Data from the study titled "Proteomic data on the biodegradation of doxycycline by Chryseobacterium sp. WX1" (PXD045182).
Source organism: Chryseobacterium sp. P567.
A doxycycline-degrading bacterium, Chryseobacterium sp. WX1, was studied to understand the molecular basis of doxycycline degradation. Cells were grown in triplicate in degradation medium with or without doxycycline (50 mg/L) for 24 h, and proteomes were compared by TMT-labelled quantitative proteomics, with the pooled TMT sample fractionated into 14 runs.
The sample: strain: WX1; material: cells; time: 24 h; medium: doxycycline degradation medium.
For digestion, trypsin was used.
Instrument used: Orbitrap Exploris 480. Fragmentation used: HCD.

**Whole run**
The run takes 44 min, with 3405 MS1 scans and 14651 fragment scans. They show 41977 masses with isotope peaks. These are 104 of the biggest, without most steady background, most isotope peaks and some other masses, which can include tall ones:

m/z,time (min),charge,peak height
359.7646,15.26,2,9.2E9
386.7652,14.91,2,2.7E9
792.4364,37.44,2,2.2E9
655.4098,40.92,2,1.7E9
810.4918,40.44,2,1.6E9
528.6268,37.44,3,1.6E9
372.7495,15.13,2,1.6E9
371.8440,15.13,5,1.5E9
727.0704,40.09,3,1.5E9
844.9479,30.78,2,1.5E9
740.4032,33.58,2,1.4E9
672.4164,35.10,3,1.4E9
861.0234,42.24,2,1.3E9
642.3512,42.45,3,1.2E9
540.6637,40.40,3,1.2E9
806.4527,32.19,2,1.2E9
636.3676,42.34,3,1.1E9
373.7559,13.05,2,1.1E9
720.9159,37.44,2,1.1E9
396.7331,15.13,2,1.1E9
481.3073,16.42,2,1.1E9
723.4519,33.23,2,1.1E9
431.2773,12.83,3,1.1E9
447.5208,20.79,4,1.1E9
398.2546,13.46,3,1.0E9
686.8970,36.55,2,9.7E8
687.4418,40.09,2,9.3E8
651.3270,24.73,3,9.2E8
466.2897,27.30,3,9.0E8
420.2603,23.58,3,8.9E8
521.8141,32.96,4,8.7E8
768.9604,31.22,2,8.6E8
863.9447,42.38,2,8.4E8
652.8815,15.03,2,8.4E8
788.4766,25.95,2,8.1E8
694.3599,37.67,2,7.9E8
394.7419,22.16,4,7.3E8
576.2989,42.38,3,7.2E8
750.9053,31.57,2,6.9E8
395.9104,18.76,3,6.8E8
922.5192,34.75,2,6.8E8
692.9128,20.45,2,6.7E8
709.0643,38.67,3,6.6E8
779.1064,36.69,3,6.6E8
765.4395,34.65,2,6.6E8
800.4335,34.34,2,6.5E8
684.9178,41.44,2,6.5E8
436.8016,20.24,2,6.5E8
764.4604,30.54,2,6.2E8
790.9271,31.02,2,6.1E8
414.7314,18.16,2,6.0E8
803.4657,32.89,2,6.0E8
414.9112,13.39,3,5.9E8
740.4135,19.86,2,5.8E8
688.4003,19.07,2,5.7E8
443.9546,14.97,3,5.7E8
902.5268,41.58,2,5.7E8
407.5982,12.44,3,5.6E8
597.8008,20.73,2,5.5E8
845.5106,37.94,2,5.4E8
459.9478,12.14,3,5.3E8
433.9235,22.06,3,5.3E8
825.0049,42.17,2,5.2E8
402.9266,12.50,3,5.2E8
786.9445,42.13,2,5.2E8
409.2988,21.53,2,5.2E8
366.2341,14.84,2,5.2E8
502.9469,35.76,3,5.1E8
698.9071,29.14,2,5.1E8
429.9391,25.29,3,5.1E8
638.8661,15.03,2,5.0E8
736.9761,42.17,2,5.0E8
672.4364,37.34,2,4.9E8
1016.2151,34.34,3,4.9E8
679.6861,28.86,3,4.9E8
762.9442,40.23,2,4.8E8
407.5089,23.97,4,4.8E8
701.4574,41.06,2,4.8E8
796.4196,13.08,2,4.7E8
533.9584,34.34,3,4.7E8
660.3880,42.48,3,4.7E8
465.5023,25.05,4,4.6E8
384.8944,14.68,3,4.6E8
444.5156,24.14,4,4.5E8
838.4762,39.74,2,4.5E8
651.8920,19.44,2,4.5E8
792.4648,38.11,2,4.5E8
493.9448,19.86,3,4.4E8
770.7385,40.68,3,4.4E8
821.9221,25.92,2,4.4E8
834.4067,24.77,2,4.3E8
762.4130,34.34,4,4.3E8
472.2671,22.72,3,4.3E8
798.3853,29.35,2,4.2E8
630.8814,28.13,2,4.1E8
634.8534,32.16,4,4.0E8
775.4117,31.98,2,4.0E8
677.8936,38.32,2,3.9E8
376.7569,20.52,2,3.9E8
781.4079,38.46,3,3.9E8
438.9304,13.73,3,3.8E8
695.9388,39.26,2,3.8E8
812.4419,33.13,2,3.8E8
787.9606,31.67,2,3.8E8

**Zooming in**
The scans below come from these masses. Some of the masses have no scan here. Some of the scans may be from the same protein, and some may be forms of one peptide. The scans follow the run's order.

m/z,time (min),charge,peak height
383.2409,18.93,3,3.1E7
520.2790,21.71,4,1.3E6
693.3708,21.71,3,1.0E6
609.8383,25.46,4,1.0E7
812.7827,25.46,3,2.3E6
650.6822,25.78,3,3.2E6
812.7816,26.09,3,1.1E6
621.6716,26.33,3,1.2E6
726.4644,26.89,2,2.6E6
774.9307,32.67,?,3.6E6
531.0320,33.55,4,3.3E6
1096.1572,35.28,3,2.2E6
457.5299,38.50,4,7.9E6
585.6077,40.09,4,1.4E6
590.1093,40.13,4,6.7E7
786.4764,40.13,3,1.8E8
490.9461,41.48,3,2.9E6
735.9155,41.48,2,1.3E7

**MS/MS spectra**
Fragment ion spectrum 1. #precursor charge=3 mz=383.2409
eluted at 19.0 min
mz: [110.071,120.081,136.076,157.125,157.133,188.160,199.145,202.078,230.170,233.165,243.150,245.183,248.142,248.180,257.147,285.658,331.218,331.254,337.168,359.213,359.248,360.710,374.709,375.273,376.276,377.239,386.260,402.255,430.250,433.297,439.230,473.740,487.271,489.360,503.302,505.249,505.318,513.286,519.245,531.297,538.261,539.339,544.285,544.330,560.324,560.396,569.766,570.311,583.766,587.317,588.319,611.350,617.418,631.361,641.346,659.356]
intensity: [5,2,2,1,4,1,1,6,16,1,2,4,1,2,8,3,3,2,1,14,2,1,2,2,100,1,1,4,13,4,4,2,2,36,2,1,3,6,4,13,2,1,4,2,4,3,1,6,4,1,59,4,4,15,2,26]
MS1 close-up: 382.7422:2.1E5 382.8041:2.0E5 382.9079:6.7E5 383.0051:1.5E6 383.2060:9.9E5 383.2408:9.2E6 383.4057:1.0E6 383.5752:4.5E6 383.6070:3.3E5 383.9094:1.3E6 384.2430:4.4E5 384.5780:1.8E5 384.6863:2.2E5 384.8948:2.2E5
Putative IDs:
  (+229.16)-EATGALK(+229.16) 0.99
Source protein: OmpA family protein (EU348_11990, A0A411DNB2, Chryseobacterium indologenes)
Peaks accounted for:
m/z 230.170: cleaved tag
m/z 245.183: y2++
m/z 331.218: a1
m/z 359.213: b1
m/z 359.248: y1-NH3
m/z 376.276: y1
m/z 377.239: prec-H2O+++
m/z 402.255: a2
m/z 430.250: b2
m/z 489.360: y2
m/z 503.302: a3
m/z 513.286: b3-H2O
m/z 531.297: b3
m/z 560.324: a4
m/z 560.396: y3
m/z 570.311: b4-H2O
m/z 588.319: b4
m/z 617.418: y4
m/z 631.361: a5
m/z 641.346: b5-H2O
m/z 659.356: b5

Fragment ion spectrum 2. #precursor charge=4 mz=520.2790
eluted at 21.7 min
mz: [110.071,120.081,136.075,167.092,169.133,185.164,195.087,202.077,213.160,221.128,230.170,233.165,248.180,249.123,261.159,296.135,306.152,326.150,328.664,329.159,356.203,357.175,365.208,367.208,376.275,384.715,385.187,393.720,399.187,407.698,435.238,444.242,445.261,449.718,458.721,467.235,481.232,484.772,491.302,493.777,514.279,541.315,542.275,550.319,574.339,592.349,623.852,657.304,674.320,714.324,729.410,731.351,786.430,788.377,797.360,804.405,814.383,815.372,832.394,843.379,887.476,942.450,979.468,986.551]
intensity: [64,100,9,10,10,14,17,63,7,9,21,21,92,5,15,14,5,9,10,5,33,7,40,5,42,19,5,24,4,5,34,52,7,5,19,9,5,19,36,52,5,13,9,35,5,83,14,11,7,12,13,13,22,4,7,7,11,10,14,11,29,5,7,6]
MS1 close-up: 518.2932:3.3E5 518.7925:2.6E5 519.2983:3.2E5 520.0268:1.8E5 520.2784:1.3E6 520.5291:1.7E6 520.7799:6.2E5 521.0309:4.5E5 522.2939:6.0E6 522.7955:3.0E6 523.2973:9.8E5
Putative IDs:
  (+229.16)-QSNDGTFLVTGHTDK(+229.16) 0.99
Source protein: OmpA family protein (EU348_11990, A0A411DNB2, Chryseobacterium indologenes)
Peaks accounted for:
m/z 110.071: imm. H
m/z 120.081: imm. F
m/z 167.092: internal-GH-CO
m/z 185.164: internal-LV-CO
m/z 195.087: internal-GH
m/z 213.160: internal-LV
m/z 221.128: internal-TF-CO
m/z 230.170: cleaved tag
m/z 233.165: internal-FL-CO
m/z 249.123: internal-TF
m/z 261.159: internal-FL
m/z 296.135: internal-TGH
m/z 356.203: y4-H2O++
m/z 365.208: y4++
m/z 376.275: y1
m/z 384.715: y5-H2O++
m/z 393.720: y5++
m/z 435.238: y6-H2O++
m/z 444.242: y6++
m/z 445.261: b2
m/z 484.772: y7-H2O++
m/z 491.302: y2
m/z 493.777: y7++
m/z 541.315: y8-H2O++
m/z 542.275: b3-NH3
m/z 550.319: y8++
m/z 574.339: y3-H2O
m/z 592.349: y3
m/z 623.852: y9++
m/z 657.304: b4-NH3
m/z 714.324: b5-NH3
m/z 729.410: y4
m/z 731.351: b5
m/z 786.430: y5
m/z 804.405: a6
m/z 814.383: b6-H2O
m/z 815.372: b6-NH3
m/z 832.394: b6
m/z 887.476: y6
m/z 979.468: b7
m/z 986.551: y7

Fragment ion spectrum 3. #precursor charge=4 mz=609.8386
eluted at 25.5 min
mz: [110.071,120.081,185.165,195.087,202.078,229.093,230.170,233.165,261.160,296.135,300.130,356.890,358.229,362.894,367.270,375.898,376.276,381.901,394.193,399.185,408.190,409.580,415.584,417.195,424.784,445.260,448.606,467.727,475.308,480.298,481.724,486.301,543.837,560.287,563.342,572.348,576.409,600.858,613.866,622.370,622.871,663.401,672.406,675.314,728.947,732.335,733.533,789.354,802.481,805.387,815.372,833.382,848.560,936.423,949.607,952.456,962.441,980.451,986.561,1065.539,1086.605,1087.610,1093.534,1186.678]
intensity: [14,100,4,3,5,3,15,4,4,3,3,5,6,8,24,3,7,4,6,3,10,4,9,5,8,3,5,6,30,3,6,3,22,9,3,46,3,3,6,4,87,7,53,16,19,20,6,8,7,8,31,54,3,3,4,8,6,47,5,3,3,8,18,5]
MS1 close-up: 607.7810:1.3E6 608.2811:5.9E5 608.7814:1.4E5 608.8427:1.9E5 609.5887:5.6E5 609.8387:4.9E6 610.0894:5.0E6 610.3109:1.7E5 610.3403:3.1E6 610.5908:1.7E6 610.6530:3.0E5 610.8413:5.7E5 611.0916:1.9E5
Putative IDs:
  (+229.16)-QSN(+0.98)DGTFLVTGHTDK(+229.16)K(+229.16) 0.99
Source protein: OmpA family protein (EU348_11990, A0A411DNB2, Chryseobacterium indologenes)
Peaks accounted for:
m/z 110.071: imm. H
m/z 120.081: imm. F
m/z 195.087: internal-GH
m/z 230.170: cleaved tag
m/z 233.165: internal-FL-CO
m/z 261.160: internal-FL
m/z 296.135: internal-TGH
m/z 358.229: b1
m/z 362.894: y5+++
m/z 367.270: y2++
m/z 376.276: y1
m/z 381.901: y6+++
m/z 415.584: y7+++
m/z 424.784: y3++
m/z 445.260: b2
m/z 448.606: y8+++
m/z 475.308: y4++
m/z 486.301: y9+++
m/z 543.837: y5++
m/z 560.287: b3
m/z 563.342: y6-H2O++
m/z 572.348: y6++
m/z 613.866: y7-H2O++
m/z 622.871: y7++
m/z 663.401: y8-H2O++
m/z 672.406: y8++
m/z 675.314: b4
m/z 728.947: y9++
m/z 732.335: b5
m/z 733.533: y2
m/z 802.481: y10++
m/z 805.387: a6
m/z 815.372: b6-H2O
m/z 833.382: b6
m/z 848.560: y3
m/z 949.607: y4
m/z 952.456: a7
m/z 962.441: b7-H2O
m/z 980.451: b7
m/z 1065.539: a8
m/z 1093.534: b8

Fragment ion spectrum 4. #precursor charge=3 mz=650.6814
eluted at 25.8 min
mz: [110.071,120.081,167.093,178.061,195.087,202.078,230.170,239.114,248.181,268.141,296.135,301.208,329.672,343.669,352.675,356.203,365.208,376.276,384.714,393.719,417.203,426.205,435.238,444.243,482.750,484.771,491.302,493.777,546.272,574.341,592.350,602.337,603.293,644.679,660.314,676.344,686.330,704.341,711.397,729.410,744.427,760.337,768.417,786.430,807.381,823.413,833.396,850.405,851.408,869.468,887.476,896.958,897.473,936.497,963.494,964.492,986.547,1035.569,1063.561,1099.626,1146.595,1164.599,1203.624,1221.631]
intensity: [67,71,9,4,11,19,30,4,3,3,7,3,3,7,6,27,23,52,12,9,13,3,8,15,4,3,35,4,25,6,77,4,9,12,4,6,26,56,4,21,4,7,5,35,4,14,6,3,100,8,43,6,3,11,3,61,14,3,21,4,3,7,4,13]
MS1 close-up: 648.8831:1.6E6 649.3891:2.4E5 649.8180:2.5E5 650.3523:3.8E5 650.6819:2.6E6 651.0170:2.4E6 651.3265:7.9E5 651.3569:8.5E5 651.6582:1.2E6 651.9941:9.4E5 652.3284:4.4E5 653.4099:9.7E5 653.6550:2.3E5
Relative to scan 2, this peptide measures about 128.06 Da lighter. Recurring here: scan 2's y4, y4++, y5, y5++, y6, y6++, y7 and y7++. Shifted by that mass: that scan's b5 to 603.293 (b4 here), b6 to 704.341 (b5 here), b7 to 851.408 (b6 here).
Putative IDs:
  (+229.16)-SNDGTFLVTGHTDK(+229.16) 0.99
Source protein: OmpA family protein (EU348_11990, A0A411DNB2, Chryseobacterium indologenes)
Peaks accounted for:
m/z 110.071: imm. H
m/z 120.081: imm. F
m/z 167.093: internal-GH-CO
m/z 195.087: internal-GH
m/z 230.170: cleaved tag
m/z 239.114: internal-HT
m/z 296.135: internal-TGH
m/z 356.203: y4-H2O++
m/z 365.208: y4++
m/z 376.276: y1
m/z 384.714: y5-H2O++
m/z 393.719: y5++
m/z 435.238: y6-H2O++
m/z 444.243: y6++
m/z 484.771: y7-H2O++
m/z 491.302: y2
m/z 493.777: y7++
m/z 546.272: b3
m/z 574.341: y3-H2O
m/z 592.350: y3
m/z 603.293: b4
m/z 644.679: prec-H2O+++
m/z 676.344: a5
m/z 686.330: b5-H2O
m/z 704.341: b5
m/z 711.397: y4-H2O
m/z 729.410: y4
m/z 768.417: y5-H2O
m/z 786.430: y5
m/z 823.413: a6
m/z 833.396: b6-H2O
m/z 851.408: b6
m/z 869.468: y6-H2O
m/z 887.476: y6
m/z 936.497: a7
m/z 964.492: b7
m/z 986.547: y7
m/z 1035.569: a8
m/z 1063.561: b8
m/z 1099.626: y8
m/z 1146.595: b9-H2O
m/z 1164.599: b9
m/z 1203.624: b10-H2O
m/z 1221.631: b10

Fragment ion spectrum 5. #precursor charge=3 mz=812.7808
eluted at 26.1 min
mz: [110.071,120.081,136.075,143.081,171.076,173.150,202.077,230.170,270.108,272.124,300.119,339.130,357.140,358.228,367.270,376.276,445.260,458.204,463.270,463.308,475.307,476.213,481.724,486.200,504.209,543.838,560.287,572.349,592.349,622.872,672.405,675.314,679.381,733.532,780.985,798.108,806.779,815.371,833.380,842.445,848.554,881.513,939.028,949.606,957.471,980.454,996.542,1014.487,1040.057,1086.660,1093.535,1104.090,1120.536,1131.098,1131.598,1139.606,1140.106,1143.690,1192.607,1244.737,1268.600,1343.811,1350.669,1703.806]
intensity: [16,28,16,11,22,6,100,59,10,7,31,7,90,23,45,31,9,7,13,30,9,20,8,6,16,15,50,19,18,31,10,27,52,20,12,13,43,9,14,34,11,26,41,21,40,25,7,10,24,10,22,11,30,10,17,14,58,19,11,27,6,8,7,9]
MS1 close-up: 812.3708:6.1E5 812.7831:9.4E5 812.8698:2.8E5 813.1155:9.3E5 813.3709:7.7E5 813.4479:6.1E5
The same neutral mass as scan 3, at another charge. Recurring here: scan 3's y2++, y3, y4, y4++, y5++, y6++, y7++ and y8++.
Putative IDs:
  (+229.16)-QSN(+0.98)DGTFLVTGHTDK(+229.16)K(+229.16) 0.99
Source protein: OmpA family protein (EU348_11990, A0A411DNB2, Chryseobacterium indologenes)
Peaks accounted for:
m/z 110.071: imm. H
m/z 120.081: imm. F
m/z 230.170: cleaved tag
m/z 358.228: b1
m/z 367.270: y2++
m/z 376.276: y1
m/z 445.260: b2
m/z 475.307: y4++
m/z 543.838: y5++
m/z 560.287: b3
m/z 572.349: y6++
m/z 622.872: y7++
m/z 672.405: y8++
m/z 675.314: b4
m/z 733.532: y2
m/z 806.779: prec-H2O+++
m/z 815.371: b6-H2O
m/z 833.380: b6
m/z 848.554: y3
m/z 881.513: y12++
m/z 939.028: y13++
m/z 949.606: y4
m/z 980.454: b7
m/z 996.542: y14++
m/z 1040.057: y15++
m/z 1086.660: y5
m/z 1093.535: b8
m/z 1143.690: y6
m/z 1192.607: b9
m/z 1244.737: y7
m/z 1343.811: y8
m/z 1350.669: b11
m/z 1703.806: b14

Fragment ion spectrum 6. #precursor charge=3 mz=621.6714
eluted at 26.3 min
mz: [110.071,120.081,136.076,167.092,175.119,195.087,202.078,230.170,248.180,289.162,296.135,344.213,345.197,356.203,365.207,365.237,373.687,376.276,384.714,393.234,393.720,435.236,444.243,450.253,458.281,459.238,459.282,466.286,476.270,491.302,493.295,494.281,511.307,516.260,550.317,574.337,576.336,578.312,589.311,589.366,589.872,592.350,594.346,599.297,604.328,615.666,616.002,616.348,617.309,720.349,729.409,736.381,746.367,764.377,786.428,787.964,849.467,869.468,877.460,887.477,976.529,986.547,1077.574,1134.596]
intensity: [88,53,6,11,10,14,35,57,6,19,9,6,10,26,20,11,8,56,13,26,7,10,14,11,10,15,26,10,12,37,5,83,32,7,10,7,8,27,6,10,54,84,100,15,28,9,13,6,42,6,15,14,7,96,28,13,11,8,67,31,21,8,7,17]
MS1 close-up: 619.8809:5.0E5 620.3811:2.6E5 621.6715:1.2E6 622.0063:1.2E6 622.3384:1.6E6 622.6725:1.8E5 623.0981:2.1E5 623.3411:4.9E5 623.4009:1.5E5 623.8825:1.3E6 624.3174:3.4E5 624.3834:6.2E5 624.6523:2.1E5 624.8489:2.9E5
Compared with scan 4, this peptide measures about 87.03 Da lighter. The peaks in common include that scan's y3, y4, y4++, y5, y5++, y6, y6++ and y7. Shifted by that mass: that scan's b3 to 459.238 (b2 here), b4 to 516.260 (b3 here), b5 to 617.309 (b4 here), b6 to 764.377 (b5 here), b7 to 877.460 (b6 here).
Putative IDs:
  (+229.16)-NDGTFLVTGHTDK(+229.16) 0.99
Source protein: OmpA family protein (EU348_11990, A0A411DNB2, Chryseobacterium indologenes)
Peaks accounted for:
m/z 110.071: imm. H
m/z 120.081: imm. F
m/z 167.092: internal-GH-CO
m/z 195.087: internal-GH
m/z 230.170: cleaved tag
m/z 296.135: internal-TGH
m/z 344.213: b1
m/z 356.203: y4-H2O++
m/z 365.207: y4++
m/z 376.276: y1
m/z 384.714: y5-H2O++
m/z 393.720: y5++
m/z 435.236: y6-H2O++
m/z 444.243: y6++
m/z 459.238: b2
m/z 491.302: y2
m/z 516.260: b3
m/z 550.317: y8++
m/z 574.337: y3-H2O
m/z 589.311: a4
m/z 592.350: y3
m/z 599.297: b4-H2O
m/z 615.666: prec-H2O+++
m/z 616.002: prec-NH3+++
m/z 617.309: b4
m/z 729.409: y4
m/z 736.381: a5
m/z 746.367: b5-H2O
m/z 764.377: b5
m/z 786.428: y5
m/z 849.467: a6
m/z 869.468: y6-H2O
m/z 877.460: b6
m/z 887.477: y6
m/z 976.529: b7
m/z 986.547: y7
m/z 1077.574: b8
m/z 1134.596: b9

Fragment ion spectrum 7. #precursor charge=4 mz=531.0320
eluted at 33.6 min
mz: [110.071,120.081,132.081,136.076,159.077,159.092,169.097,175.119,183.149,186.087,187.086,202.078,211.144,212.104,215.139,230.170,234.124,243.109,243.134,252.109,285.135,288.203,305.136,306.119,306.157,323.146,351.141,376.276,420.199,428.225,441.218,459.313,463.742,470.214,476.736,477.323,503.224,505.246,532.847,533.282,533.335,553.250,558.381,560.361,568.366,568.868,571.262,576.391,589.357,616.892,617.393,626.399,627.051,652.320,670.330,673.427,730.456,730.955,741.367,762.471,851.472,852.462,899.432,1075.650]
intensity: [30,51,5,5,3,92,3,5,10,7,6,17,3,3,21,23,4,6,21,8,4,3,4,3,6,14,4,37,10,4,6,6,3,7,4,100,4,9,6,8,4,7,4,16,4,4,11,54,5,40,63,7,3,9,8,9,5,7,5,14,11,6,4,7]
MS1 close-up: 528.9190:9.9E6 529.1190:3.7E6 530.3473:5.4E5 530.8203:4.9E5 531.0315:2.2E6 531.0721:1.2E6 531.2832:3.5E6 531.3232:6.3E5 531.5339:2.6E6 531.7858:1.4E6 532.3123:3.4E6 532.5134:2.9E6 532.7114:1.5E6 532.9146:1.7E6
Putative IDs:
  ANHFTVATGAGANFWVTK(+229.16) 0.99
Source protein: OmpA family protein (EU348_11990, A0A411DNB2, Chryseobacterium indologenes)
Peaks accounted for:
m/z 110.071: imm. H
m/z 120.081: imm. F
m/z 159.077: internal-TG
m/z 159.092: imm. W
m/z 186.087: b2
m/z 230.170: cleaved tag
m/z 243.109: internal-GAN
m/z 252.109: internal-NH
m/z 285.135: internal-HF
m/z 305.136: b3-H2O
m/z 306.119: b3-NH3
m/z 323.146: b3
m/z 376.276: y1
m/z 441.218: b9-H2O++
m/z 459.313: y2-H2O
m/z 470.214: b4
m/z 476.736: b10-H2O++
m/z 477.323: y2
m/z 505.246: b11-H2O++
m/z 553.250: b5-H2O
m/z 558.381: y3-H2O
m/z 571.262: b5
m/z 576.391: y3
m/z 652.320: b6-H2O
m/z 670.330: b6
m/z 741.367: b7
m/z 762.471: y4
m/z 899.432: b9

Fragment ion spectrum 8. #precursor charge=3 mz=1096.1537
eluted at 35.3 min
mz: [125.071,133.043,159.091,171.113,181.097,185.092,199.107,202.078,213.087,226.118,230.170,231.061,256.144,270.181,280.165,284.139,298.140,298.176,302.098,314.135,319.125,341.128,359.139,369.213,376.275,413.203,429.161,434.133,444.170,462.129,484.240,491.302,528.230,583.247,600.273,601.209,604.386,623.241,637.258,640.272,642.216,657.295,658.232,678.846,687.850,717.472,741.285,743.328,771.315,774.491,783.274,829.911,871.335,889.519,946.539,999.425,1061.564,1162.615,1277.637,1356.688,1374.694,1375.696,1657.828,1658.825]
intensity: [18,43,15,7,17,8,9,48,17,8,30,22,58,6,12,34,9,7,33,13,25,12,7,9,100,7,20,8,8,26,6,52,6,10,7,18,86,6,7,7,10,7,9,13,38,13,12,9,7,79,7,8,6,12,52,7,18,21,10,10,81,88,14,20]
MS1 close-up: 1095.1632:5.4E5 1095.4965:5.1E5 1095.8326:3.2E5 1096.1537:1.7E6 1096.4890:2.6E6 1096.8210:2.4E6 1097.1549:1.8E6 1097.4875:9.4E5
Putative IDs:
  DDAC(+57.02)PTVAGPAENNGC(+57.02)PWPDTDGDGILDK(+229.16) 0.99
Source protein: OmpA family protein (EU348_11990, A0A411DNB2, Chryseobacterium indologenes)
Peaks accounted for:
m/z 133.043: imm. C(cam)
m/z 159.091: imm. W
m/z 171.113: internal-VA
m/z 181.097: internal-PT-H2O
m/z 185.092: internal-PD-CO
m/z 199.107: internal-PT
m/z 213.087: internal-PD
m/z 226.118: internal-AGP
m/z 230.170: cleaved tag
m/z 231.061: b2
m/z 256.144: internal-PW-CO
m/z 280.165: internal-PTV-H2O
m/z 284.139: internal-PW
m/z 298.140: internal-PAE
m/z 298.176: internal-PTV
m/z 302.098: b3
m/z 314.135: internal-PDT
m/z 341.128: internal-C(+57.02)PT-H2O
m/z 359.139: internal-C(+57.02)PT
m/z 369.213: internal-PTVA
m/z 376.275: y1
m/z 429.161: internal-PDTD
m/z 434.133: a4
m/z 444.170: internal-C(+57.02)PW
m/z 462.129: b4
m/z 491.302: y2
m/z 583.247: internal-PAENNG
m/z 601.209: internal-PDTDGD
m/z 604.386: y3
m/z 642.216: b6-H2O
m/z 678.846: y11-H2O++
m/z 687.850: y11++
m/z 717.472: y4
m/z 741.285: b7-H2O
m/z 774.491: y5
m/z 889.519: y6
m/z 946.539: y7
m/z 1061.564: y8
m/z 1162.615: y9
m/z 1277.637: y10
m/z 1356.688: y11-H2O
m/z 1374.694: y11
m/z 1375.696: y11 isotope
m/z 1657.828: y13
m/z 1658.825: y13 isotope

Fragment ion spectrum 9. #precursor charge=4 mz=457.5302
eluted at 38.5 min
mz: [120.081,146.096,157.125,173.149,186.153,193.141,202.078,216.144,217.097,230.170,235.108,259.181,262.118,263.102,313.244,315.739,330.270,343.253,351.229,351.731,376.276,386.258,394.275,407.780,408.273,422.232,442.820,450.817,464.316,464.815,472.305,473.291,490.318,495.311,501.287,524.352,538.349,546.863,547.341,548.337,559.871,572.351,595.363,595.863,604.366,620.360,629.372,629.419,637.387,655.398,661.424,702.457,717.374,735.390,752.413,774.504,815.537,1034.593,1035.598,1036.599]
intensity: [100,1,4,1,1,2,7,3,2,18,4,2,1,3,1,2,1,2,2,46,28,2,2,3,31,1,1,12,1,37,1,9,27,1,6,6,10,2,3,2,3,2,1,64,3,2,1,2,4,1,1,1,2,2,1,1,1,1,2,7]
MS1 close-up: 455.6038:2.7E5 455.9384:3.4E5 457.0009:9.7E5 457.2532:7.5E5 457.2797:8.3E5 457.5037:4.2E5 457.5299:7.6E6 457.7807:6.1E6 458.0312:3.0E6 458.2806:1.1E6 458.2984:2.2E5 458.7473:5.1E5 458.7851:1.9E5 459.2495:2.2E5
Putative IDs:
  (+229.16)-K(+229.16)DILFDFNK(+229.16) 0.99
Source protein: OmpA family protein (EU348_11990, A0A411DNB2, Chryseobacterium indologenes)
Peaks accounted for:
m/z 120.081: imm. F
m/z 230.170: cleaved tag
m/z 235.108: internal-FD-CO
m/z 262.118: internal-FN
m/z 263.102: internal-FD
m/z 351.731: b2++
m/z 376.276: y1
m/z 408.273: b3++
m/z 464.815: b4++
m/z 472.305: y2-H2O
m/z 473.291: y2-NH3
m/z 490.318: y2
m/z 538.349: b5++
m/z 595.863: b6++
m/z 620.360: y3-NH3
m/z 637.387: y3
m/z 702.457: b2
m/z 735.390: y4-NH3
m/z 752.413: y4
m/z 815.537: b3

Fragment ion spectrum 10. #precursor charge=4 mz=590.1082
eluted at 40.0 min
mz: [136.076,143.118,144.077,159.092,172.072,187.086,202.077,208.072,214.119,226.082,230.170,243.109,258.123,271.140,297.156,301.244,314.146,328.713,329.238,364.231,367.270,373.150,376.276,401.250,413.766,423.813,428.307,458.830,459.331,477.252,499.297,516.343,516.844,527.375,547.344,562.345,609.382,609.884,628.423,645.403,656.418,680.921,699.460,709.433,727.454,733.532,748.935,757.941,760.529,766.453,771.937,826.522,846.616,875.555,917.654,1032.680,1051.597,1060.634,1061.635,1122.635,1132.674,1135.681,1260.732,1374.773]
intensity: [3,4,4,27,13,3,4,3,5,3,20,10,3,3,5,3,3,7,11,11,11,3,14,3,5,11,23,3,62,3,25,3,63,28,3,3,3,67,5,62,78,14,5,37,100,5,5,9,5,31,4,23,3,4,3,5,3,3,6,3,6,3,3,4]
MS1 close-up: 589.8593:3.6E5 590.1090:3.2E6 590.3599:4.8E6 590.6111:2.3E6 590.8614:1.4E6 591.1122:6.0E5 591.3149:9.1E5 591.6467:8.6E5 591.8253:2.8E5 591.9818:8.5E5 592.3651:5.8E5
Putative IDs:
  (+229.16)-VVVEAVNGAAWDALK(+229.16)K(+229.16) 0.99
Source protein: OmpA family protein (EU348_11990, A0A411DNB2, Chryseobacterium indologenes)
Peaks accounted for:
m/z 144.077: internal-NG-CO
m/z 159.092: imm. W
m/z 172.072: internal-NG
m/z 214.119: internal-VN
m/z 230.170: cleaved tag
m/z 243.109: internal-NGA
m/z 258.123: internal-AW
m/z 271.140: internal-VNG
m/z 301.244: a1
m/z 314.146: internal-NGAA
m/z 329.238: b1
m/z 367.270: y2++
m/z 373.150: internal-AWD
m/z 376.276: y1
m/z 423.813: y3++
m/z 428.307: b2
m/z 459.331: y4++
m/z 516.844: y5++
m/z 527.375: b3
m/z 609.884: y6++
m/z 628.423: a4
m/z 645.403: y7++
m/z 656.418: b4
m/z 680.921: y8++
m/z 699.460: a5
m/z 709.433: y9++
m/z 727.454: b5
m/z 733.532: y2
m/z 757.941: y10-NH3++
m/z 766.453: y10++
m/z 826.522: b6
m/z 846.616: y3
m/z 917.654: y4
m/z 1032.680: y5
m/z 1051.597: b9-NH3
m/z 1122.635: b10-NH3

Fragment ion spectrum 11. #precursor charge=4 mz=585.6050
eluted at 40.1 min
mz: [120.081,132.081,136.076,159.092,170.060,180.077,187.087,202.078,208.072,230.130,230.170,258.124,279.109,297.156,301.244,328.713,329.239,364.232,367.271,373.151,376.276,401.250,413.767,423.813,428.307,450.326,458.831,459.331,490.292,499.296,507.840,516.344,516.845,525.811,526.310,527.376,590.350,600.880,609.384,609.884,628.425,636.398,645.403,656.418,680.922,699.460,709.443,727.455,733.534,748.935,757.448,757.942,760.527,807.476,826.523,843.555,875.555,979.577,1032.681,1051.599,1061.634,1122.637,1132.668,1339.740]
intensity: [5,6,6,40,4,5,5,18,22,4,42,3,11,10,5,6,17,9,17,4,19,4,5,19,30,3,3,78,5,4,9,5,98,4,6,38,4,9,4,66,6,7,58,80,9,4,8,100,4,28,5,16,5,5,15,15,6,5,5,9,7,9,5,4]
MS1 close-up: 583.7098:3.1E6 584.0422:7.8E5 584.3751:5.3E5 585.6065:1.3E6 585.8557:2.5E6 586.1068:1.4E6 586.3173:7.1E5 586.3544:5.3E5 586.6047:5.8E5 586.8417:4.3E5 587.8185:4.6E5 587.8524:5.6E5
Putative IDs: not identified

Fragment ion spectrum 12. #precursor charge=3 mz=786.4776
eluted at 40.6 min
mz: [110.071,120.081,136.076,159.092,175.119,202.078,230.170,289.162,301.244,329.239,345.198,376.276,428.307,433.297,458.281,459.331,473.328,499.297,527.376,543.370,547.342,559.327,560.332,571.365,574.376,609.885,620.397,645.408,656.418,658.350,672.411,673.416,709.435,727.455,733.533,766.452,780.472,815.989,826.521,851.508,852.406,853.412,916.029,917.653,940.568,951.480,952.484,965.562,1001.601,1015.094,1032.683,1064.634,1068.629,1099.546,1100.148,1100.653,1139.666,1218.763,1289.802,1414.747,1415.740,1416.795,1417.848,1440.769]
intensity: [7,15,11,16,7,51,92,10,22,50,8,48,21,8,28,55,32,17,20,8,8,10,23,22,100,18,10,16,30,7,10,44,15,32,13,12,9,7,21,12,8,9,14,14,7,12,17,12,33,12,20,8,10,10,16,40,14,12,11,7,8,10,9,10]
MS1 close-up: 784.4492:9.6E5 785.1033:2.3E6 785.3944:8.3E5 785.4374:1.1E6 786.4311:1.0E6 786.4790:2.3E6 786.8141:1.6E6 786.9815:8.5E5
Same neutral mass as scan 10, at another charge. The peaks in common include that scan's y2, y4, y4++, y5, y6++, y7++, y9++ and y10++.
Putative IDs:
  (+229.16)-VVVEAVNGAAWDALK(+229.16)K(+229.16) 0.99
Source protein: OmpA family protein (EU348_11990, A0A411DNB2, Chryseobacterium indologenes)
Peaks accounted for:
m/z 159.092: imm. W
m/z 230.170: cleaved tag
m/z 301.244: a1
m/z 329.239: b1
m/z 376.276: y1
m/z 428.307: b2
m/z 459.331: y4++
m/z 527.376: b3
m/z 609.885: y6++
m/z 645.408: y7++
m/z 656.418: b4
m/z 672.411: y8-NH3++
m/z 709.435: y9++
m/z 727.455: b5
m/z 733.533: y2
m/z 766.452: y10++
m/z 780.472: prec-H2O+++
m/z 815.989: y11++
m/z 826.521: b6
m/z 851.508: y12++
m/z 916.029: y13++
m/z 917.653: y4
m/z 940.568: b7
m/z 965.562: y14++
m/z 1015.094: y15++
m/z 1032.683: y5
m/z 1068.629: b9
m/z 1139.666: b10
m/z 1218.763: y6
m/z 1289.802: y7
m/z 1417.848: y9
m/z 1440.769: b12

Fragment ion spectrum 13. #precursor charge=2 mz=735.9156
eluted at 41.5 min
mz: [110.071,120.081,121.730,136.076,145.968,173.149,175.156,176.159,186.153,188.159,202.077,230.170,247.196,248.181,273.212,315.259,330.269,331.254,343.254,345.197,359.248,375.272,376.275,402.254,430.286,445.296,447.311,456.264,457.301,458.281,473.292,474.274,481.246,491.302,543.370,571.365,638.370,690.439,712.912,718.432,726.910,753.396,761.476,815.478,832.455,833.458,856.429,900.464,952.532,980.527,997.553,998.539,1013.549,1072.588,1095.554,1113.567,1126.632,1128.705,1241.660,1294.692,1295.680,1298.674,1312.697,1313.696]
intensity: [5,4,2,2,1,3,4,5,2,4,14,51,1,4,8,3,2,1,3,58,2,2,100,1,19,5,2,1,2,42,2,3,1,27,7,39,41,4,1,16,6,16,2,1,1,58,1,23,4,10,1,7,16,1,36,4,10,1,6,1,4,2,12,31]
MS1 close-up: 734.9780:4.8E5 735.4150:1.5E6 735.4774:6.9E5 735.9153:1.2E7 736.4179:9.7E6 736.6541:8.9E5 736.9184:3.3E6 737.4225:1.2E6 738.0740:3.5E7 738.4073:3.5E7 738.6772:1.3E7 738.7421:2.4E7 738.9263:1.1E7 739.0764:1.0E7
Putative IDs:
  (+229.16)-DILFDFN(+0.98)K(+229.16) 0.99
Source protein: OmpA family protein (EU348_11990, A0A411DNB2, Chryseobacterium indologenes)
Peaks accounted for:
m/z 120.081: imm. F
m/z 230.170: cleaved tag
m/z 345.197: b1
m/z 359.248: y1-NH3
m/z 376.275: y1
m/z 430.286: a2
m/z 458.281: b2
m/z 473.292: y2-H2O
m/z 474.274: y2-NH3
m/z 491.302: y2
m/z 543.370: a3
m/z 571.365: b3
m/z 638.370: y3
m/z 690.439: a4
m/z 718.432: b4
m/z 726.910: prec-H2O++
m/z 753.396: y4
m/z 833.458: b5
m/z 900.464: y5
m/z 952.532: a6
m/z 980.527: b6
m/z 1013.549: y6
m/z 1095.554: b7
m/z 1126.632: y7

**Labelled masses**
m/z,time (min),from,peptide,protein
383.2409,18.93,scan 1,(+229.16)-EATGALK(+229.16),OmpA family protein (A0A411DNB2)
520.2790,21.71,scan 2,(+229.16)-QSNDGTFLVTGHTDK(+229.16),OmpA family protein (A0A411DNB2)
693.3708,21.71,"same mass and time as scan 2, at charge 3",(+229.16)-QSNDGTFLVTGHTDK(+229.16),OmpA family protein (A0A411DNB2)
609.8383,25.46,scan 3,(+229.16)-QSN(+0.98)DGTFLVTGHTDK(+229.16)K(+229.16),OmpA family protein (A0A411DNB2)
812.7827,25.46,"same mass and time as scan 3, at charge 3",(+229.16)-QSN(+0.98)DGTFLVTGHTDK(+229.16)K(+229.16),OmpA family protein (A0A411DNB2)
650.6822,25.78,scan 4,(+229.16)-SNDGTFLVTGHTDK(+229.16),OmpA family protein (A0A411DNB2)
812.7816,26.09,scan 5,(+229.16)-QSN(+0.98)DGTFLVTGHTDK(+229.16)K(+229.16),OmpA family protein (A0A411DNB2)
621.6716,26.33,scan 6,(+229.16)-NDGTFLVTGHTDK(+229.16),OmpA family protein (A0A411DNB2)
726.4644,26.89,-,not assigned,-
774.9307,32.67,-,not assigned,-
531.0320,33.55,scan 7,ANHFTVATGAGANFWVTK(+229.16),OmpA family protein (A0A411DNB2)
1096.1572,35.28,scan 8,DDAC(+57.02)PTVAGPAENNGC(+57.02)PWPDTDGDGILDK(+229.16),OmpA family protein (A0A411DNB2)
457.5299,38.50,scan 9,(+229.16)-K(+229.16)DILFDFNK(+229.16),OmpA family protein (A0A411DNB2)
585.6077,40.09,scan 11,not assigned,-
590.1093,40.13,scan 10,(+229.16)-VVVEAVNGAAWDALK(+229.16)K(+229.16),OmpA family protein (A0A411DNB2)
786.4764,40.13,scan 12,(+229.16)-VVVEAVNGAAWDALK(+229.16)K(+229.16),OmpA family protein (A0A411DNB2)
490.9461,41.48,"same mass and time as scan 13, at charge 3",(+229.16)-DILFDFN(+0.98)K(+229.16),OmpA family protein (A0A411DNB2)
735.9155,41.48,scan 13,(+229.16)-DILFDFN(+0.98)K(+229.16),OmpA family protein (A0A411DNB2)

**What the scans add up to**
- Scans 1, 2, 3, 4, 5, 6, 7, 8, 9, 10, 12 and 13: 10 peptides of OmpA family protein (EU348_11990, A0A411DNB2, Chryseobacterium indologenes). These scans cover residues 176-193, 297-325, 351-365, 385-400 and 458-473 of its 503 residues.